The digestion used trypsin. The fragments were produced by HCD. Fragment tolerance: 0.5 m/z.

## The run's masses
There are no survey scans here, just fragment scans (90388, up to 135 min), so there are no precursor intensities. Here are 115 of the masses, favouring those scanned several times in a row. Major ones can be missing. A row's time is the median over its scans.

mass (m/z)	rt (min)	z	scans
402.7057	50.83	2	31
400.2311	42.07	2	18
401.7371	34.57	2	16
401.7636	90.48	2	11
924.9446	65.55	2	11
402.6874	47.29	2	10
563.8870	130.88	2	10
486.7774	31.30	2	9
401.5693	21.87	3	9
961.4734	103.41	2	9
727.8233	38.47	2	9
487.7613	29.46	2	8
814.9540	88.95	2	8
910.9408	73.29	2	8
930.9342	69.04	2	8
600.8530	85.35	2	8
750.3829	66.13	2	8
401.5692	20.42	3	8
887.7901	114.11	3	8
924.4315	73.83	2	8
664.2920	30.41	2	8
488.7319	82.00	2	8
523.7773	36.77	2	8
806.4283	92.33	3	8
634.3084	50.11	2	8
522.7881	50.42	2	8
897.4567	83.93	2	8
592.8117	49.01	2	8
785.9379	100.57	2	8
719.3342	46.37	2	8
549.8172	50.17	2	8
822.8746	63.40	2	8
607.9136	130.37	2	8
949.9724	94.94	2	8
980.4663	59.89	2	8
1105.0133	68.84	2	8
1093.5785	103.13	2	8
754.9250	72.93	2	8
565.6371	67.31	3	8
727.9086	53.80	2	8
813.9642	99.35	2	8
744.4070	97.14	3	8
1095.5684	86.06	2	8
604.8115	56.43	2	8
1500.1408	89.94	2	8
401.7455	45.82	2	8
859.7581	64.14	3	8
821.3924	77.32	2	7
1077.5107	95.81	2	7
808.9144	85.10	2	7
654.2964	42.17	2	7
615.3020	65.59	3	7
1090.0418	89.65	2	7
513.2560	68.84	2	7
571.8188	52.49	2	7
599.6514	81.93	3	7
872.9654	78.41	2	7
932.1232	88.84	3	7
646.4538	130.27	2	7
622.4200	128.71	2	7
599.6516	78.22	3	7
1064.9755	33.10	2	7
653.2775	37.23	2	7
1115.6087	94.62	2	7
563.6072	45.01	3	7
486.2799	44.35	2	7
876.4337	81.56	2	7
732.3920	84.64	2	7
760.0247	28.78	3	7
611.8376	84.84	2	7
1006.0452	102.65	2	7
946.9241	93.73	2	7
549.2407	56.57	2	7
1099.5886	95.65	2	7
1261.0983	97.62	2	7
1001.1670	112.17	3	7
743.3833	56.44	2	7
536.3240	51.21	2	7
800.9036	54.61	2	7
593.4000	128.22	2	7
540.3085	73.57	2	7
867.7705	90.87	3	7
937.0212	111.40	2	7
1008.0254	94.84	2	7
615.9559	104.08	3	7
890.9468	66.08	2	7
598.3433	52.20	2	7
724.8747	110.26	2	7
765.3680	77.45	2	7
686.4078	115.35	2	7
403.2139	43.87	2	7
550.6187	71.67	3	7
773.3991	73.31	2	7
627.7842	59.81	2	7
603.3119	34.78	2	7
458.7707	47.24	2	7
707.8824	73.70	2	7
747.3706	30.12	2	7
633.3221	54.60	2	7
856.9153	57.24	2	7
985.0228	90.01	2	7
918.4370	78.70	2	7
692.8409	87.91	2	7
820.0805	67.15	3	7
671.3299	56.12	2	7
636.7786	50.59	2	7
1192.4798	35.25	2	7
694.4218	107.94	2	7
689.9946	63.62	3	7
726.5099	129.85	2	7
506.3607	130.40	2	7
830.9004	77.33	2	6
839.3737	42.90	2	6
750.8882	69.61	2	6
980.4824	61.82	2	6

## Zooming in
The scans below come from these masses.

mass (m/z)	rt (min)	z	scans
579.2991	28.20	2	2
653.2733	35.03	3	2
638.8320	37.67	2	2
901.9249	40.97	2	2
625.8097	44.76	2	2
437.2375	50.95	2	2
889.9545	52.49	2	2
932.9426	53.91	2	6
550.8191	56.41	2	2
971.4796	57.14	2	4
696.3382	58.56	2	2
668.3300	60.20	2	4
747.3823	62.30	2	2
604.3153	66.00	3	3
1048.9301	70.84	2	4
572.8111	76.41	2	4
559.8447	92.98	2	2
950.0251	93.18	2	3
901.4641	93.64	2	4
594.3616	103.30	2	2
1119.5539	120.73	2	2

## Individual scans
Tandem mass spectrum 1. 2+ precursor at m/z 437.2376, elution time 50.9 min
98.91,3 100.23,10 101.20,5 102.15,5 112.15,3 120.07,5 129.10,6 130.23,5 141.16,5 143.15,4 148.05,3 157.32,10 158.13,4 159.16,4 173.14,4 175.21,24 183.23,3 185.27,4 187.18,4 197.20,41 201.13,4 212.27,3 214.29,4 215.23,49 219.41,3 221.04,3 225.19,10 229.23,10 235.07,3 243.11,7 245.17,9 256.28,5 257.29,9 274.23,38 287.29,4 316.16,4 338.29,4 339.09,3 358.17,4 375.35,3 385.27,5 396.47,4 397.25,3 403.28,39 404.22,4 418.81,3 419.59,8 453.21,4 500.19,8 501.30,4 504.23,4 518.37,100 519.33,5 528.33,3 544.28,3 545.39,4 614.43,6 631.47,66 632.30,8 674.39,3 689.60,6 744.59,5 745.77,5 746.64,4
Fragment matches:
mz,ion
102.15,a1
175.21,y1
215.23,a2
225.19,b2-H2O
243.11,b2
256.28,y2-H2O
257.29,y2-NH3
274.23,y2
338.29,b3-H2O
385.27,y3-H2O
403.28,y3
404.22,y3 13C
453.21,b4-H2O
518.37,y4
519.33,y4 13C
631.47,y5
632.30,y5 13C
Top candidate: ELLDEVR
Probability correct: 0.99

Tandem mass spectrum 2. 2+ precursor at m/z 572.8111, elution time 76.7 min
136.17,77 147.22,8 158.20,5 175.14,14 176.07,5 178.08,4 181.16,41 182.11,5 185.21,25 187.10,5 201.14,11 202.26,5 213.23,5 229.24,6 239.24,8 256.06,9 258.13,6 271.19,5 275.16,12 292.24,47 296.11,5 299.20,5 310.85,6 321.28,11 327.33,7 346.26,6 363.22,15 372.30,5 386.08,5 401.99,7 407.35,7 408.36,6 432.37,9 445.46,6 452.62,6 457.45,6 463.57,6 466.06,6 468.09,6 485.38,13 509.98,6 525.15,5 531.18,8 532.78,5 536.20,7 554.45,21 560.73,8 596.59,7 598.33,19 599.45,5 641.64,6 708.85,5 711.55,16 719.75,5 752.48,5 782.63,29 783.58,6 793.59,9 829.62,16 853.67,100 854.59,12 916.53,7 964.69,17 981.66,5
Fragment matches:
mz,ion
158.20,y1-NH3
175.14,y1
275.16,b2-NH3
292.24,b2
321.28,y2-NH3
346.26,b3-NH3
363.22,b3
485.38,y3
598.33,y4
599.45,y4 13C
711.55,y5
782.63,y6
783.58,y6 13C
853.67,y7
854.59,y7 13C
964.69,y8-NH3
981.66,y8
Top candidate: YQAALIFYR
Probability correct: 0.99

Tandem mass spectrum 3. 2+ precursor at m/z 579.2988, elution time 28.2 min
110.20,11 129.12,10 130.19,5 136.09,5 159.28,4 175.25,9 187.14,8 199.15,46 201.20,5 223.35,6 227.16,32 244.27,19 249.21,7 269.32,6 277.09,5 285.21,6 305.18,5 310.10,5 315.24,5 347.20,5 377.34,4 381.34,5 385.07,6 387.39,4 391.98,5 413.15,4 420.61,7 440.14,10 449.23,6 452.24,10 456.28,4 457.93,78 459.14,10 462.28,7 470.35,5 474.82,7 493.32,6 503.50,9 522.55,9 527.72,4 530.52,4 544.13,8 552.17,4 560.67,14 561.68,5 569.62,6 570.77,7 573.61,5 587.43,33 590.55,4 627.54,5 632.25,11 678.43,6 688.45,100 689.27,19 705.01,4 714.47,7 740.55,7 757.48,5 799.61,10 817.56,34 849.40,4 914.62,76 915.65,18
Fragment matches:
mz,ion
175.25,y1
244.27,b3
452.24,b5-H2O
457.93,y9++
470.35,b5
530.52,y5
587.43,y6
688.45,y7
689.27,y7 13C
817.56,y8
914.62,y9
915.65,y9 13C
Top candidate: SGVPETGAQGVR
Probability correct: 0.99

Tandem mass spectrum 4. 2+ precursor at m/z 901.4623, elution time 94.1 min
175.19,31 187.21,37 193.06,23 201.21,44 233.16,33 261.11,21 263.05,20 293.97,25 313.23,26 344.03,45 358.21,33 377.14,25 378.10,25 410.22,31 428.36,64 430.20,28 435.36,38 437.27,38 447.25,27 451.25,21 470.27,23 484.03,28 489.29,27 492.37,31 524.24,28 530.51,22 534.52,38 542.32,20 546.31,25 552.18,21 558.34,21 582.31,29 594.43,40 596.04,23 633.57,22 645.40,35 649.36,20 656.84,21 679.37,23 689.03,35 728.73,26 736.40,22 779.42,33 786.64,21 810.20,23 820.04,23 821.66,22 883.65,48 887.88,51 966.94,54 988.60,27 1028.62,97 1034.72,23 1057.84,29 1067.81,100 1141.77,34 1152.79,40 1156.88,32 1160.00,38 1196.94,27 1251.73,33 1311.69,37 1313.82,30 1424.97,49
Fragment matches:
mz,ion
175.19,y1
378.10,b3
430.20,y4
534.52,y10++
558.34,y5
656.84,y12++
786.64,y7
988.60,a9
1067.81,y10
1196.94,y11
1311.69,y12
1424.97,y13
Top candidate: VMM[Oxidation]IDEPAILDQAIAR
Probability correct: 0.70
Alternative assignments: VM[Oxidation]MIDEPAILDQAIAR, 0.20

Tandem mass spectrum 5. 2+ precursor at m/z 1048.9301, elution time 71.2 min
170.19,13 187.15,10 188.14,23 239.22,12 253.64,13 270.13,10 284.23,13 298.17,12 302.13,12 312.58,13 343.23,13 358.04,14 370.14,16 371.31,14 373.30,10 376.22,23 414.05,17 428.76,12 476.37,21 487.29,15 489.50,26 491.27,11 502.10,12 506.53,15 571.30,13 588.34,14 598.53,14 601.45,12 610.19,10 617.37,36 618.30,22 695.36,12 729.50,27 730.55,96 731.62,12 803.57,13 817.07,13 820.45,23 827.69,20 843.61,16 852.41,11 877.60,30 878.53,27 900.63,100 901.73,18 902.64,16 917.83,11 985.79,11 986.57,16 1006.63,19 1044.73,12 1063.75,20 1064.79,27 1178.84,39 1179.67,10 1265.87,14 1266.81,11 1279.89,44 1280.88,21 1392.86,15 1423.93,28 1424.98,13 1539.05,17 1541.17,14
Fragment matches:
mz,ion
187.15,b2
270.13,b3-H2O
302.13,y3-NH3
487.29,b5
588.34,a6
729.50,b7
820.45,y8
986.57,b9
Top candidate: DATAQELEQGYAGEEGEDGQ
Probability correct: 0.90

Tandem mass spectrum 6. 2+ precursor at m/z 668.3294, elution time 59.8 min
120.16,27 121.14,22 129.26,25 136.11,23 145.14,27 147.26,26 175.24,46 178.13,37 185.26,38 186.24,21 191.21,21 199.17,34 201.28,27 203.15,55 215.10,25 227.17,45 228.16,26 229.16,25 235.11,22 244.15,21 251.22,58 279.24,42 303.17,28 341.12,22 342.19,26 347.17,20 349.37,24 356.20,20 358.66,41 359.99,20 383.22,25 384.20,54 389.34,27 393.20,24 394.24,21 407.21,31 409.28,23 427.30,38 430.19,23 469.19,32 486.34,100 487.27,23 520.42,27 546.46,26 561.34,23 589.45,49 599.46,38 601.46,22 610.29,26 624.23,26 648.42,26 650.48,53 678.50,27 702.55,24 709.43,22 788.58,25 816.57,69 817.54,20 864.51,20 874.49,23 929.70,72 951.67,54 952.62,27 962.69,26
Fragment matches:
mz,ion
136.11,imm. Y
175.24,y1
251.22,a2
279.24,b2
389.34,y3 or b3-H2O
407.21,b3
486.34,y4
487.27,y4 13C
520.42,b4
601.46,y5
702.55,y6
816.57,y7
817.54,y7 13C
929.70,y8
Top candidate: DYQLNTDPTLR
Probability correct: 0.99

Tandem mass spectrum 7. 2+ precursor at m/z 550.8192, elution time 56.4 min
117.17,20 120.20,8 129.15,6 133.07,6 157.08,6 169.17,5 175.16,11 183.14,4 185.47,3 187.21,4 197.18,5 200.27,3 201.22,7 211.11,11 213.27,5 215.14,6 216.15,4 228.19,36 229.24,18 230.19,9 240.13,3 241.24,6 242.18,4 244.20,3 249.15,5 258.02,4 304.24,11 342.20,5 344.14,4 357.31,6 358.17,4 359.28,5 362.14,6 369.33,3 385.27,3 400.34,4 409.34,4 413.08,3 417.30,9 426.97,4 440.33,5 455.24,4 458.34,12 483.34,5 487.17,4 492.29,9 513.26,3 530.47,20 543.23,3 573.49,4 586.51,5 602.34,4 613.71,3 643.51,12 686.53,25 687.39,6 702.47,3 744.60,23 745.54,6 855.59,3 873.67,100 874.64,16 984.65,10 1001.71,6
Fragment matches:
mz,ion
175.16,y1
200.27,a2
211.11,b2-NH3
228.19,b2
304.24,y2
357.31,b3
400.34,y3-NH3
417.30,y3
440.33,b4-H2O
458.34,b4
530.47,y4
643.51,y5
744.60,y6
745.54,y6 13C
855.59,y7-H2O
873.67,y7
874.64,y7 13C
984.65,y8-NH3
1001.71,y8
Top candidate: VQETILLER
Probability correct: 0.99

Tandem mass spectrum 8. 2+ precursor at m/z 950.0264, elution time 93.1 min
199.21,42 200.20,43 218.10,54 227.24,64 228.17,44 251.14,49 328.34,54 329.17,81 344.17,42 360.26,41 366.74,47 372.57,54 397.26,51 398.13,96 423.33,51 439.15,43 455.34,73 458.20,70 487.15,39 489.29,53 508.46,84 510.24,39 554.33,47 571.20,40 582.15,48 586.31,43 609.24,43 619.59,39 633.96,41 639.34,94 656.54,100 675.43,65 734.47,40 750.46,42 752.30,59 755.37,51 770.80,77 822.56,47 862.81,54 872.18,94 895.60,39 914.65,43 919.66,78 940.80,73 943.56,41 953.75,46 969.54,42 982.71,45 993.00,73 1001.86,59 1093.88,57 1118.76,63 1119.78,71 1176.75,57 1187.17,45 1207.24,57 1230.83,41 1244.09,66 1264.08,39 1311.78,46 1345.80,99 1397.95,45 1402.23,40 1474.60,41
Fragment matches:
mz,ion
199.21,a2
200.20,y2-H2O
218.10,y2
227.24,b2
328.34,b3
423.33,b4-H2O
554.33,b5
940.80,p-H2O++
1230.83,y11
1345.80,y12
Top candidate: LLTLLDTEQEVQAVQAK
Probability correct: 0.90

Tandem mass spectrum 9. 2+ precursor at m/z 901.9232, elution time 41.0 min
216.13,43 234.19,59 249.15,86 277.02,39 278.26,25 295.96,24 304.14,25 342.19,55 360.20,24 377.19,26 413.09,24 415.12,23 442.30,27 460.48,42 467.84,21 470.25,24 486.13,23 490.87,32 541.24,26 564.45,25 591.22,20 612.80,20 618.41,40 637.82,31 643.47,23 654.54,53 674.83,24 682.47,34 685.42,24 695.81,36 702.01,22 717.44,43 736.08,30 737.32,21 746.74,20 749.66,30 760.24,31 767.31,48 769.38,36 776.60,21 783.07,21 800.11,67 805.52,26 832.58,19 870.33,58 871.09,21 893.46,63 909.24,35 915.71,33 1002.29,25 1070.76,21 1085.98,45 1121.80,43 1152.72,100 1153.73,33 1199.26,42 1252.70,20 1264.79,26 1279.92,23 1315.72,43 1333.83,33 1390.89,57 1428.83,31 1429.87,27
Fragment matches:
mz,ion
234.19,y2
342.19,b3
413.09,b4
442.30,a5 or y4-H2O
460.48,y4
470.25,b5
541.24,b6
618.41,y6
654.54,b7
695.81,y14++
717.44,y7
767.31,b8
800.11,y16++
832.58,y8
1333.83,y13
1390.89,y14
Top candidate: M[Oxidation]GHAGAIIM[Oxidation]GDVGTPESK
Probability correct: 0.99

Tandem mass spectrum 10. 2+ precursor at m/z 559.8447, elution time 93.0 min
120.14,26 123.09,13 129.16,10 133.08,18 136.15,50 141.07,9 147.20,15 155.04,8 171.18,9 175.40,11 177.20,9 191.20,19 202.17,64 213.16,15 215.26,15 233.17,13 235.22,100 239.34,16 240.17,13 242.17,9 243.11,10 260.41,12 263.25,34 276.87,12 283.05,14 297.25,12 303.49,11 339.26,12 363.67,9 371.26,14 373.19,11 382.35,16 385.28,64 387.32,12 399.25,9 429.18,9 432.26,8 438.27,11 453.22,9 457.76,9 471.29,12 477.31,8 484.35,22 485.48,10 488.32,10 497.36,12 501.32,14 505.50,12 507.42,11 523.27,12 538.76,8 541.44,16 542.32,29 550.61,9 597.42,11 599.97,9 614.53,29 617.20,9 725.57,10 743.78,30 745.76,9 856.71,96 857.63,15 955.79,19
Fragment matches:
mz,ion
129.16,y1-H2O
147.20,y1
235.22,a2
260.41,y2
263.25,b2
373.19,y3
501.32,y4
505.50,b4
614.53,y5
725.57,y6-H2O
856.71,y7
857.63,y7 13C
955.79,y8
Top candidate: YVLELQLLK
Probability correct: 0.99

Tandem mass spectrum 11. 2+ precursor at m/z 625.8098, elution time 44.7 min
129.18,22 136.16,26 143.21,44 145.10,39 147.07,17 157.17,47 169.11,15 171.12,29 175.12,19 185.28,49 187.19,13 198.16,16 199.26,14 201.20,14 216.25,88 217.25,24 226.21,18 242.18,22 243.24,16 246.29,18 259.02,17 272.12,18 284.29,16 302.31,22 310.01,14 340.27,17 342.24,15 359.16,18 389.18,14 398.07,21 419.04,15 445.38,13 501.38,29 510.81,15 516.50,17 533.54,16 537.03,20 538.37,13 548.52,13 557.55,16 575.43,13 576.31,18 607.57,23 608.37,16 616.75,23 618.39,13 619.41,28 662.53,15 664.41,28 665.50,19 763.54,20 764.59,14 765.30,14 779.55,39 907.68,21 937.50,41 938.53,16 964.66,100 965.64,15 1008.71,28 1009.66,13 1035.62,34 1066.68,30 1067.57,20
Fragment matches:
mz,ion
136.16,imm. Y
145.10,b2
157.17,y1-H2O
175.12,y1
198.16,b3-H2O
216.25,b3
246.29,y2
342.24,y3-NH3
359.16,y3
501.38,y5
664.41,y6
779.55,y7
907.68,y8
964.66,y9
965.64,y9 13C
1035.62,y10
Top candidate: SGAAGQDYAALAR
Probability correct: 0.99

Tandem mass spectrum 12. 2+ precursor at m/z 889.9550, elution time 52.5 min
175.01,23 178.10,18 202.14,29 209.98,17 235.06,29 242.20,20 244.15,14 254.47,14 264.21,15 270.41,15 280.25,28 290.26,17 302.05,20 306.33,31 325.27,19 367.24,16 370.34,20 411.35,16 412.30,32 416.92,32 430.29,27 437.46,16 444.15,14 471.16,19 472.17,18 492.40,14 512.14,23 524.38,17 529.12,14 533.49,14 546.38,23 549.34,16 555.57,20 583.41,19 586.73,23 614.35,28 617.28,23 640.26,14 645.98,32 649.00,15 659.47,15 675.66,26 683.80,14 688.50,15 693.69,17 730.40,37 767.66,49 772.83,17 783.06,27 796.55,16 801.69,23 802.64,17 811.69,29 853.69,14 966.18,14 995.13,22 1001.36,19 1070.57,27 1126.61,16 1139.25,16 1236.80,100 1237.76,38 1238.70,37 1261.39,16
Fragment matches:
mz,ion
175.01,y1
325.27,b4-H2O
412.30,b5-H2O
430.29,b5
640.26,b7
675.66,y13++
767.66,y15++
796.55,y7
853.69,y8
1236.80,y12
1237.76,y12 13C
Top candidate: SASPSLPASQGPLPQGER
Probability correct: 0.75

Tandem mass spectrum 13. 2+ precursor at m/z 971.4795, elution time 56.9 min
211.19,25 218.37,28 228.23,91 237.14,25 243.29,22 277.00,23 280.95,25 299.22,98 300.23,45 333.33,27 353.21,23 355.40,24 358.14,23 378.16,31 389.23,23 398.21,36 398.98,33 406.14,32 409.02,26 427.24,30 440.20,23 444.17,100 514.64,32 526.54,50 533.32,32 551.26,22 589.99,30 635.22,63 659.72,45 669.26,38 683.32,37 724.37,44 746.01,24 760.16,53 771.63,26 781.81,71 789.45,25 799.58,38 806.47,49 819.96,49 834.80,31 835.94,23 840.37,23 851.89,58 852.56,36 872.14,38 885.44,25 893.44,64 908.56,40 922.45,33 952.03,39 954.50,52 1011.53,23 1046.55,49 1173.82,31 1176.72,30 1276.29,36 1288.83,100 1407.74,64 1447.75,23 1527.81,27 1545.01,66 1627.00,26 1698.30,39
Fragment matches:
mz,ion
211.19,b2-NH3
218.37,y2
228.23,b2
299.22,b3
333.33,y3
398.21,b4
526.54,b5
771.63,y8-H2O
789.45,y8
1046.55,y10
1288.83,y12
1527.81,y14-NH3
1545.01,y14
1627.00,y15-NH3
Top candidate: VQAVQQLEEQEGAAQDAK
Probability correct: 0.99

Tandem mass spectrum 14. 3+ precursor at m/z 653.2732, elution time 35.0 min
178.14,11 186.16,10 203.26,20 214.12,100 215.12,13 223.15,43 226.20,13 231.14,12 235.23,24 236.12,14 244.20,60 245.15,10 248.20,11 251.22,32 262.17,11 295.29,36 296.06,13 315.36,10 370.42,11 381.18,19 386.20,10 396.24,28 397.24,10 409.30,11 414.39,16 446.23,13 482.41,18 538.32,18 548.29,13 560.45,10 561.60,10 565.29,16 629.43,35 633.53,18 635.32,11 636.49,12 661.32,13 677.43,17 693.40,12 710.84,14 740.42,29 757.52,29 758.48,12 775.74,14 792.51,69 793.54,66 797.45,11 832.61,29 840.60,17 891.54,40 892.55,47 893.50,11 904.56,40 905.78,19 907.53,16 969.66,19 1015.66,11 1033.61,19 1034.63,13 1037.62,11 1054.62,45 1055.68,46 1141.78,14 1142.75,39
Fragment matches:
mz,ion
244.20,y2
295.29,b2
315.36,y5++
381.18,a3 or y3
409.30,b3
482.41,y4
538.32,b4
629.43,y5
710.84,y12++
740.42,b6
757.52,y6
758.48,y6 13C
775.74,y13++
797.45,b7
832.61,y14++
904.56,y7
1033.61,y8
1034.63,y8 13C
1054.62,b9
Top candidate: FM[Oxidation]NESDGQEFQM[Oxidation]THPK
Probability correct: 0.99

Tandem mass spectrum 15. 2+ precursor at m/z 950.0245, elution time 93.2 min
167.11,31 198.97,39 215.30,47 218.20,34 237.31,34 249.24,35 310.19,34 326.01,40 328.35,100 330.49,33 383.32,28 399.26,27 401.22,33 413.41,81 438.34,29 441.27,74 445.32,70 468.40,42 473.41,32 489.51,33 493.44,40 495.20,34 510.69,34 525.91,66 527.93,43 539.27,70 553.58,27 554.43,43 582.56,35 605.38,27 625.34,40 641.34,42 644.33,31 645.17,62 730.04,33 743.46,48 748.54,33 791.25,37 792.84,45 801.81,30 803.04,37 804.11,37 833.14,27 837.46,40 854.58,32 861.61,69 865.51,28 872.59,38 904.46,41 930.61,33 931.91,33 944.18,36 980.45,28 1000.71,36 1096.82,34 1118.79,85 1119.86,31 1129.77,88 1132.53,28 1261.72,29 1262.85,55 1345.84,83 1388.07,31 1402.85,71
Same precursor as scan 8 and at about the same time. Shared peaks include that scan's b3, b5, y2 and y12.
Fragment matches:
mz,ion
218.20,y2
310.19,b3-H2O
328.35,b3
441.27,b4
445.32,y4
554.43,b5
644.33,y6
730.04,y13++
743.46,y7
872.59,y8
1000.71,y9
1129.77,y10
1345.84,y12
Top candidate: LLTLLDTEQEVQAVQAK
Probability correct: 0.98

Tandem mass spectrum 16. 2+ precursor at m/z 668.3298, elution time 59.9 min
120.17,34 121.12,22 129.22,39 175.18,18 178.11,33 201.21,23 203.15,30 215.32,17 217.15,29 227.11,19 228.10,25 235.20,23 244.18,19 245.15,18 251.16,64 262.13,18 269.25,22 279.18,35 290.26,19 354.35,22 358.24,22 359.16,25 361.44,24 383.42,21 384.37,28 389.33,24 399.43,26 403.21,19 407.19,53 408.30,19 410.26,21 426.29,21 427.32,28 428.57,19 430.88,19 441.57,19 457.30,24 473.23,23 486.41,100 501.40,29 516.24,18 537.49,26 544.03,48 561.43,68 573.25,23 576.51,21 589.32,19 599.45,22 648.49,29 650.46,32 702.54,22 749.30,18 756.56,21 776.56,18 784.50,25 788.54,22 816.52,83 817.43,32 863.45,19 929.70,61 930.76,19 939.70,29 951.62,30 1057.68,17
Same precursor as scan 6 and at about the same time. The peaks in common include that scan's b2, b3, y1, y4, y6, y7 and y8.
Fragment matches:
mz,ion
175.18,y1
251.16,a2
279.18,b2
389.33,y3
407.19,b3
408.30,b3 13C
486.41,y4
702.54,y6
816.52,y7
817.43,y7 13C
929.70,y8
930.76,y8 13C
1057.68,y9
Top candidate: DYQLNTDPTLR
Probability correct: 0.99

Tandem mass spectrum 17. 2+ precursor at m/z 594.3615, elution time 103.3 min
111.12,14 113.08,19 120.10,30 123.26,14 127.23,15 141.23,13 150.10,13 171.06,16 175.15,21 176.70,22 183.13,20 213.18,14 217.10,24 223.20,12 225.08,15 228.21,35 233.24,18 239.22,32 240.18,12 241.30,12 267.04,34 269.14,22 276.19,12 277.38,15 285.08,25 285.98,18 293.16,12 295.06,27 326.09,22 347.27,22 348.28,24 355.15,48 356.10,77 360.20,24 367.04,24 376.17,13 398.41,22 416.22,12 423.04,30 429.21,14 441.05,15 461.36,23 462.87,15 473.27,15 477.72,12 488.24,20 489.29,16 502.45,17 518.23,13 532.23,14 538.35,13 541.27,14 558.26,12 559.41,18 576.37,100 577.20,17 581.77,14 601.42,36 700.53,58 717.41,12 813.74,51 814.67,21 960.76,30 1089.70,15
Fragment matches:
mz,ion
120.10,imm. F
175.15,y1
228.21,b3
347.27,a4
488.24,y4 or b5
559.41,a6
601.42,y5
700.53,y6
813.74,y7
814.67,y7 13C
960.76,y8
Top candidate: VGAFIVLEALR
Probability correct: 0.99

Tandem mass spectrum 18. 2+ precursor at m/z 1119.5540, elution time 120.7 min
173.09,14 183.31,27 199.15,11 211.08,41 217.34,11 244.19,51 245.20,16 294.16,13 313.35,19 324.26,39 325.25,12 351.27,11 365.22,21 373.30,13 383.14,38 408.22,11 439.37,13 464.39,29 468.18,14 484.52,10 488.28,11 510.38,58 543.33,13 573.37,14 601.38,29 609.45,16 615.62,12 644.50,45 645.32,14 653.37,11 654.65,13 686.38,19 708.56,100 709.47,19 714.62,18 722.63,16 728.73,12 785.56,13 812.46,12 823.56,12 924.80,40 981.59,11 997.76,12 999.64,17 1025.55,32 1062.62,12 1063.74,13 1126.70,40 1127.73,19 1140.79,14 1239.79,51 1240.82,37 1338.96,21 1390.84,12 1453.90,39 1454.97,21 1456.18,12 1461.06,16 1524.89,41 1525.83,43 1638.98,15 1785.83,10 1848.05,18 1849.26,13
Fragment matches:
mz,ion
173.09,b2
244.19,b3
294.16,y2
365.22,y3
373.30,b4-H2O
464.39,y4
488.28,b5
573.37,a6
601.38,b6
708.56,y6
709.47,y6 13C
714.62,b7
785.56,b8
823.56,y7
924.80,y17++
981.59,b10-H2O
999.64,b10
1025.55,y9
1126.70,y10
1127.73,y10 13C
1239.79,y11
1240.82,y11 13C
1338.96,y12
1453.90,y13
1454.97,y13 13C
1524.89,y14
1525.83,y14 13C
1848.05,y17
Top candidate: DGAFPLLADVITSDDPM[Oxidation]VAFK
Probability correct: 0.99

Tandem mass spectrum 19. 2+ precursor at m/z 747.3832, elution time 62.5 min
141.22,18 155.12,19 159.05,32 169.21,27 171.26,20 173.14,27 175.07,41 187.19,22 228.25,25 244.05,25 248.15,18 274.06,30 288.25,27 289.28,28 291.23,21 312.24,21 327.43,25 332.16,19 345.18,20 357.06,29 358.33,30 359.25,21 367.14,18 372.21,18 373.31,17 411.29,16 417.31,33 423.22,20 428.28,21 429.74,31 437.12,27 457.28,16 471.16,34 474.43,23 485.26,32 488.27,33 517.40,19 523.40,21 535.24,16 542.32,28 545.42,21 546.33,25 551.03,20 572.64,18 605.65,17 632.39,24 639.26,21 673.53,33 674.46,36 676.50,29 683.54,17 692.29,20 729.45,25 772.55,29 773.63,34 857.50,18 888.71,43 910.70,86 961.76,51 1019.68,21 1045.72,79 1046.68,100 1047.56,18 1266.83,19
Fragment matches:
mz,ion
175.07,y1
228.25,b2
357.06,b3
417.31,y3
471.16,b4
488.27,y4
676.50,y6
729.45,b6-H2O or y7-H2O
910.70,y8
1266.83,y11
Top candidate: INENLYASTALER
Probability correct: 0.99

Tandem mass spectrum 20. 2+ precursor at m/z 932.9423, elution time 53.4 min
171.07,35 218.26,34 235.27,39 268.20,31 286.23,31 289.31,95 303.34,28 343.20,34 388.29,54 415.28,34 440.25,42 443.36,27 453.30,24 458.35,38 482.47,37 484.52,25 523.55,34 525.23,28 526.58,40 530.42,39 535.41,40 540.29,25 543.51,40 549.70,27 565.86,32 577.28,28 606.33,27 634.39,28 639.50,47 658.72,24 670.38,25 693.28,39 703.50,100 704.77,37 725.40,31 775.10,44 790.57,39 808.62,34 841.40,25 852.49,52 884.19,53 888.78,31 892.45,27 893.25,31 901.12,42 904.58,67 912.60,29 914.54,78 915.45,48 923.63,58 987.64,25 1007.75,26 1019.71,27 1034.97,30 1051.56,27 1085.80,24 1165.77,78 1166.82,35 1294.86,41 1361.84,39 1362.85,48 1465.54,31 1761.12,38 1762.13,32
Fragment matches: none made
Top candidate: not identified

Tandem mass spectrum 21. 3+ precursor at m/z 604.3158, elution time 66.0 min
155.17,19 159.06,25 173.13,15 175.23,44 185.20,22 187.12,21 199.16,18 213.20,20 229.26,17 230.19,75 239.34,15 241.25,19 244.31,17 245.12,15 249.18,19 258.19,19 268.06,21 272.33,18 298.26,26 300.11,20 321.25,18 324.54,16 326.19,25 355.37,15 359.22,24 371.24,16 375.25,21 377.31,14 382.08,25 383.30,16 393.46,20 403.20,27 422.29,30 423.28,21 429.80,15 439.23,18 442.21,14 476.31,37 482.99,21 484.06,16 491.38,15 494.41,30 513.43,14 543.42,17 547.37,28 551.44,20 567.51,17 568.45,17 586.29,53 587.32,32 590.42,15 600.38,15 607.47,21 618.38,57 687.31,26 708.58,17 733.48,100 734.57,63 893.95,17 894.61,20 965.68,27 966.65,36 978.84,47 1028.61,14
Fragment matches:
mz,ion
155.17,b2-H2O
173.13,b2
175.23,y1
375.25,y3
476.31,y4
494.41,b5
547.37,y5
600.38,y6-H2O
607.47,b6
618.38,y6
708.58,b7
733.48,y7
894.61,b9
965.68,b10
Top candidate: TAHLALTGEAIDAATAER
Probability correct: 0.99

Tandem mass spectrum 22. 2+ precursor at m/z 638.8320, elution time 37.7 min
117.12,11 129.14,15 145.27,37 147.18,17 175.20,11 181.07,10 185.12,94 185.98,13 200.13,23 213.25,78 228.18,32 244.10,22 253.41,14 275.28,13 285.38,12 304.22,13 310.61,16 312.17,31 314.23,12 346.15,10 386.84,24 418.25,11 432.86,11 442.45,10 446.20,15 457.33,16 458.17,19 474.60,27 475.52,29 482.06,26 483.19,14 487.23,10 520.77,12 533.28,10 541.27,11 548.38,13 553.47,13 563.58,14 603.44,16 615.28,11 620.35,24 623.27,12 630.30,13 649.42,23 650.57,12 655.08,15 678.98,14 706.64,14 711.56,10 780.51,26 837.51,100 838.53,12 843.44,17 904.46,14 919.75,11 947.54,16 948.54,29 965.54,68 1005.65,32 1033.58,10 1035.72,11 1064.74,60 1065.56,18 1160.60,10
Fragment matches:
mz,ion
129.14,y1-H2O
147.18,y1
185.12,a2
200.13,y2-H2O
213.25,b2
275.28,y3
312.17,b3
548.38,y6
649.42,y7
650.57,y7 13C
711.56,b7-H2O
780.51,y8
837.51,y9
838.53,y9 13C
947.54,y10-H2O
948.54,y10-NH3
965.54,y10
1064.74,y11
1065.56,y11 13C
1160.60,y12-NH3
Top candidate: VIVQGMTGSEGAK
Probability correct: 0.99

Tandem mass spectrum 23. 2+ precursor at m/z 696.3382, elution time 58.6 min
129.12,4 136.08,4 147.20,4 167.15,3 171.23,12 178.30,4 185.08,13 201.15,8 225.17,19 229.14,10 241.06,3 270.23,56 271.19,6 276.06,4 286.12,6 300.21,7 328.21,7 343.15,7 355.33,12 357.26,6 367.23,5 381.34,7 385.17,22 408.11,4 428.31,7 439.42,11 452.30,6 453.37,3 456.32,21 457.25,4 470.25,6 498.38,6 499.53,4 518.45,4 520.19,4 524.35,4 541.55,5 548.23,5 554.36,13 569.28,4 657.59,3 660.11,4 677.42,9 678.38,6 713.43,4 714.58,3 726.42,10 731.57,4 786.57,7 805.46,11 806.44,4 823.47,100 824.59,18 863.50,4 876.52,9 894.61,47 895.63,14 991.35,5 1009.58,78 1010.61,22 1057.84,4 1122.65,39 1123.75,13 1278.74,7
Fragment matches:
mz,ion
136.08,imm. Y
147.20,y1
171.23,b2
270.23,b3
439.42,y3
498.38,b5
554.36,y4
726.42,y6
805.46,y7-H2O
823.47,y7
824.59,y7 13C
876.52,y8-H2O
894.61,y8
895.63,y8 13C
1009.58,y9
1010.61,y9 13C
1122.65,y10
1123.75,y10 13C
1278.74,y12
Top candidate: LGVIDAPGDDYEK
Probability correct: 0.99

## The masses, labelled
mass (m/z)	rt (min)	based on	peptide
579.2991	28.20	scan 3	SGVPETGAQGVR
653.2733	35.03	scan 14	FM[Oxidation]NESDGQEFQM[Oxidation]THPK
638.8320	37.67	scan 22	VIVQGMTGSEGAK
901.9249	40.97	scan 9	M[Oxidation]GHAGAIIM[Oxidation]GDVGTPESK
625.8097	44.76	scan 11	SGAAGQDYAALAR
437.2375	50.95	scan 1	ELLDEVR
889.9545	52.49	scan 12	SASPSLPASQGPLPQGER (uncertain)
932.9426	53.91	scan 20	not assigned
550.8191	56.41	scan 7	VQETILLER
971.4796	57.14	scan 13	VQAVQQLEEQEGAAQDAK
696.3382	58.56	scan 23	LGVIDAPGDDYEK
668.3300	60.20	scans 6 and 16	DYQLNTDPTLR
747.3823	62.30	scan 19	INENLYASTALER
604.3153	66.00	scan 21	TAHLALTGEAIDAATAER
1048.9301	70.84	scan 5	DATAQELEQGYAGEEGEDGQ
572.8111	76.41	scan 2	YQAALIFYR
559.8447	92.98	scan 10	YVLELQLLK
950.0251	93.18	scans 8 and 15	LLTLLDTEQEVQAVQAK
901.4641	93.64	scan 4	VMM[Oxidation]IDEPAILDQAIAR (site uncertain)
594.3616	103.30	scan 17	VGAFIVLEALR
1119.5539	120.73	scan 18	DGAFPLLADVITSDDPM[Oxidation]VAFK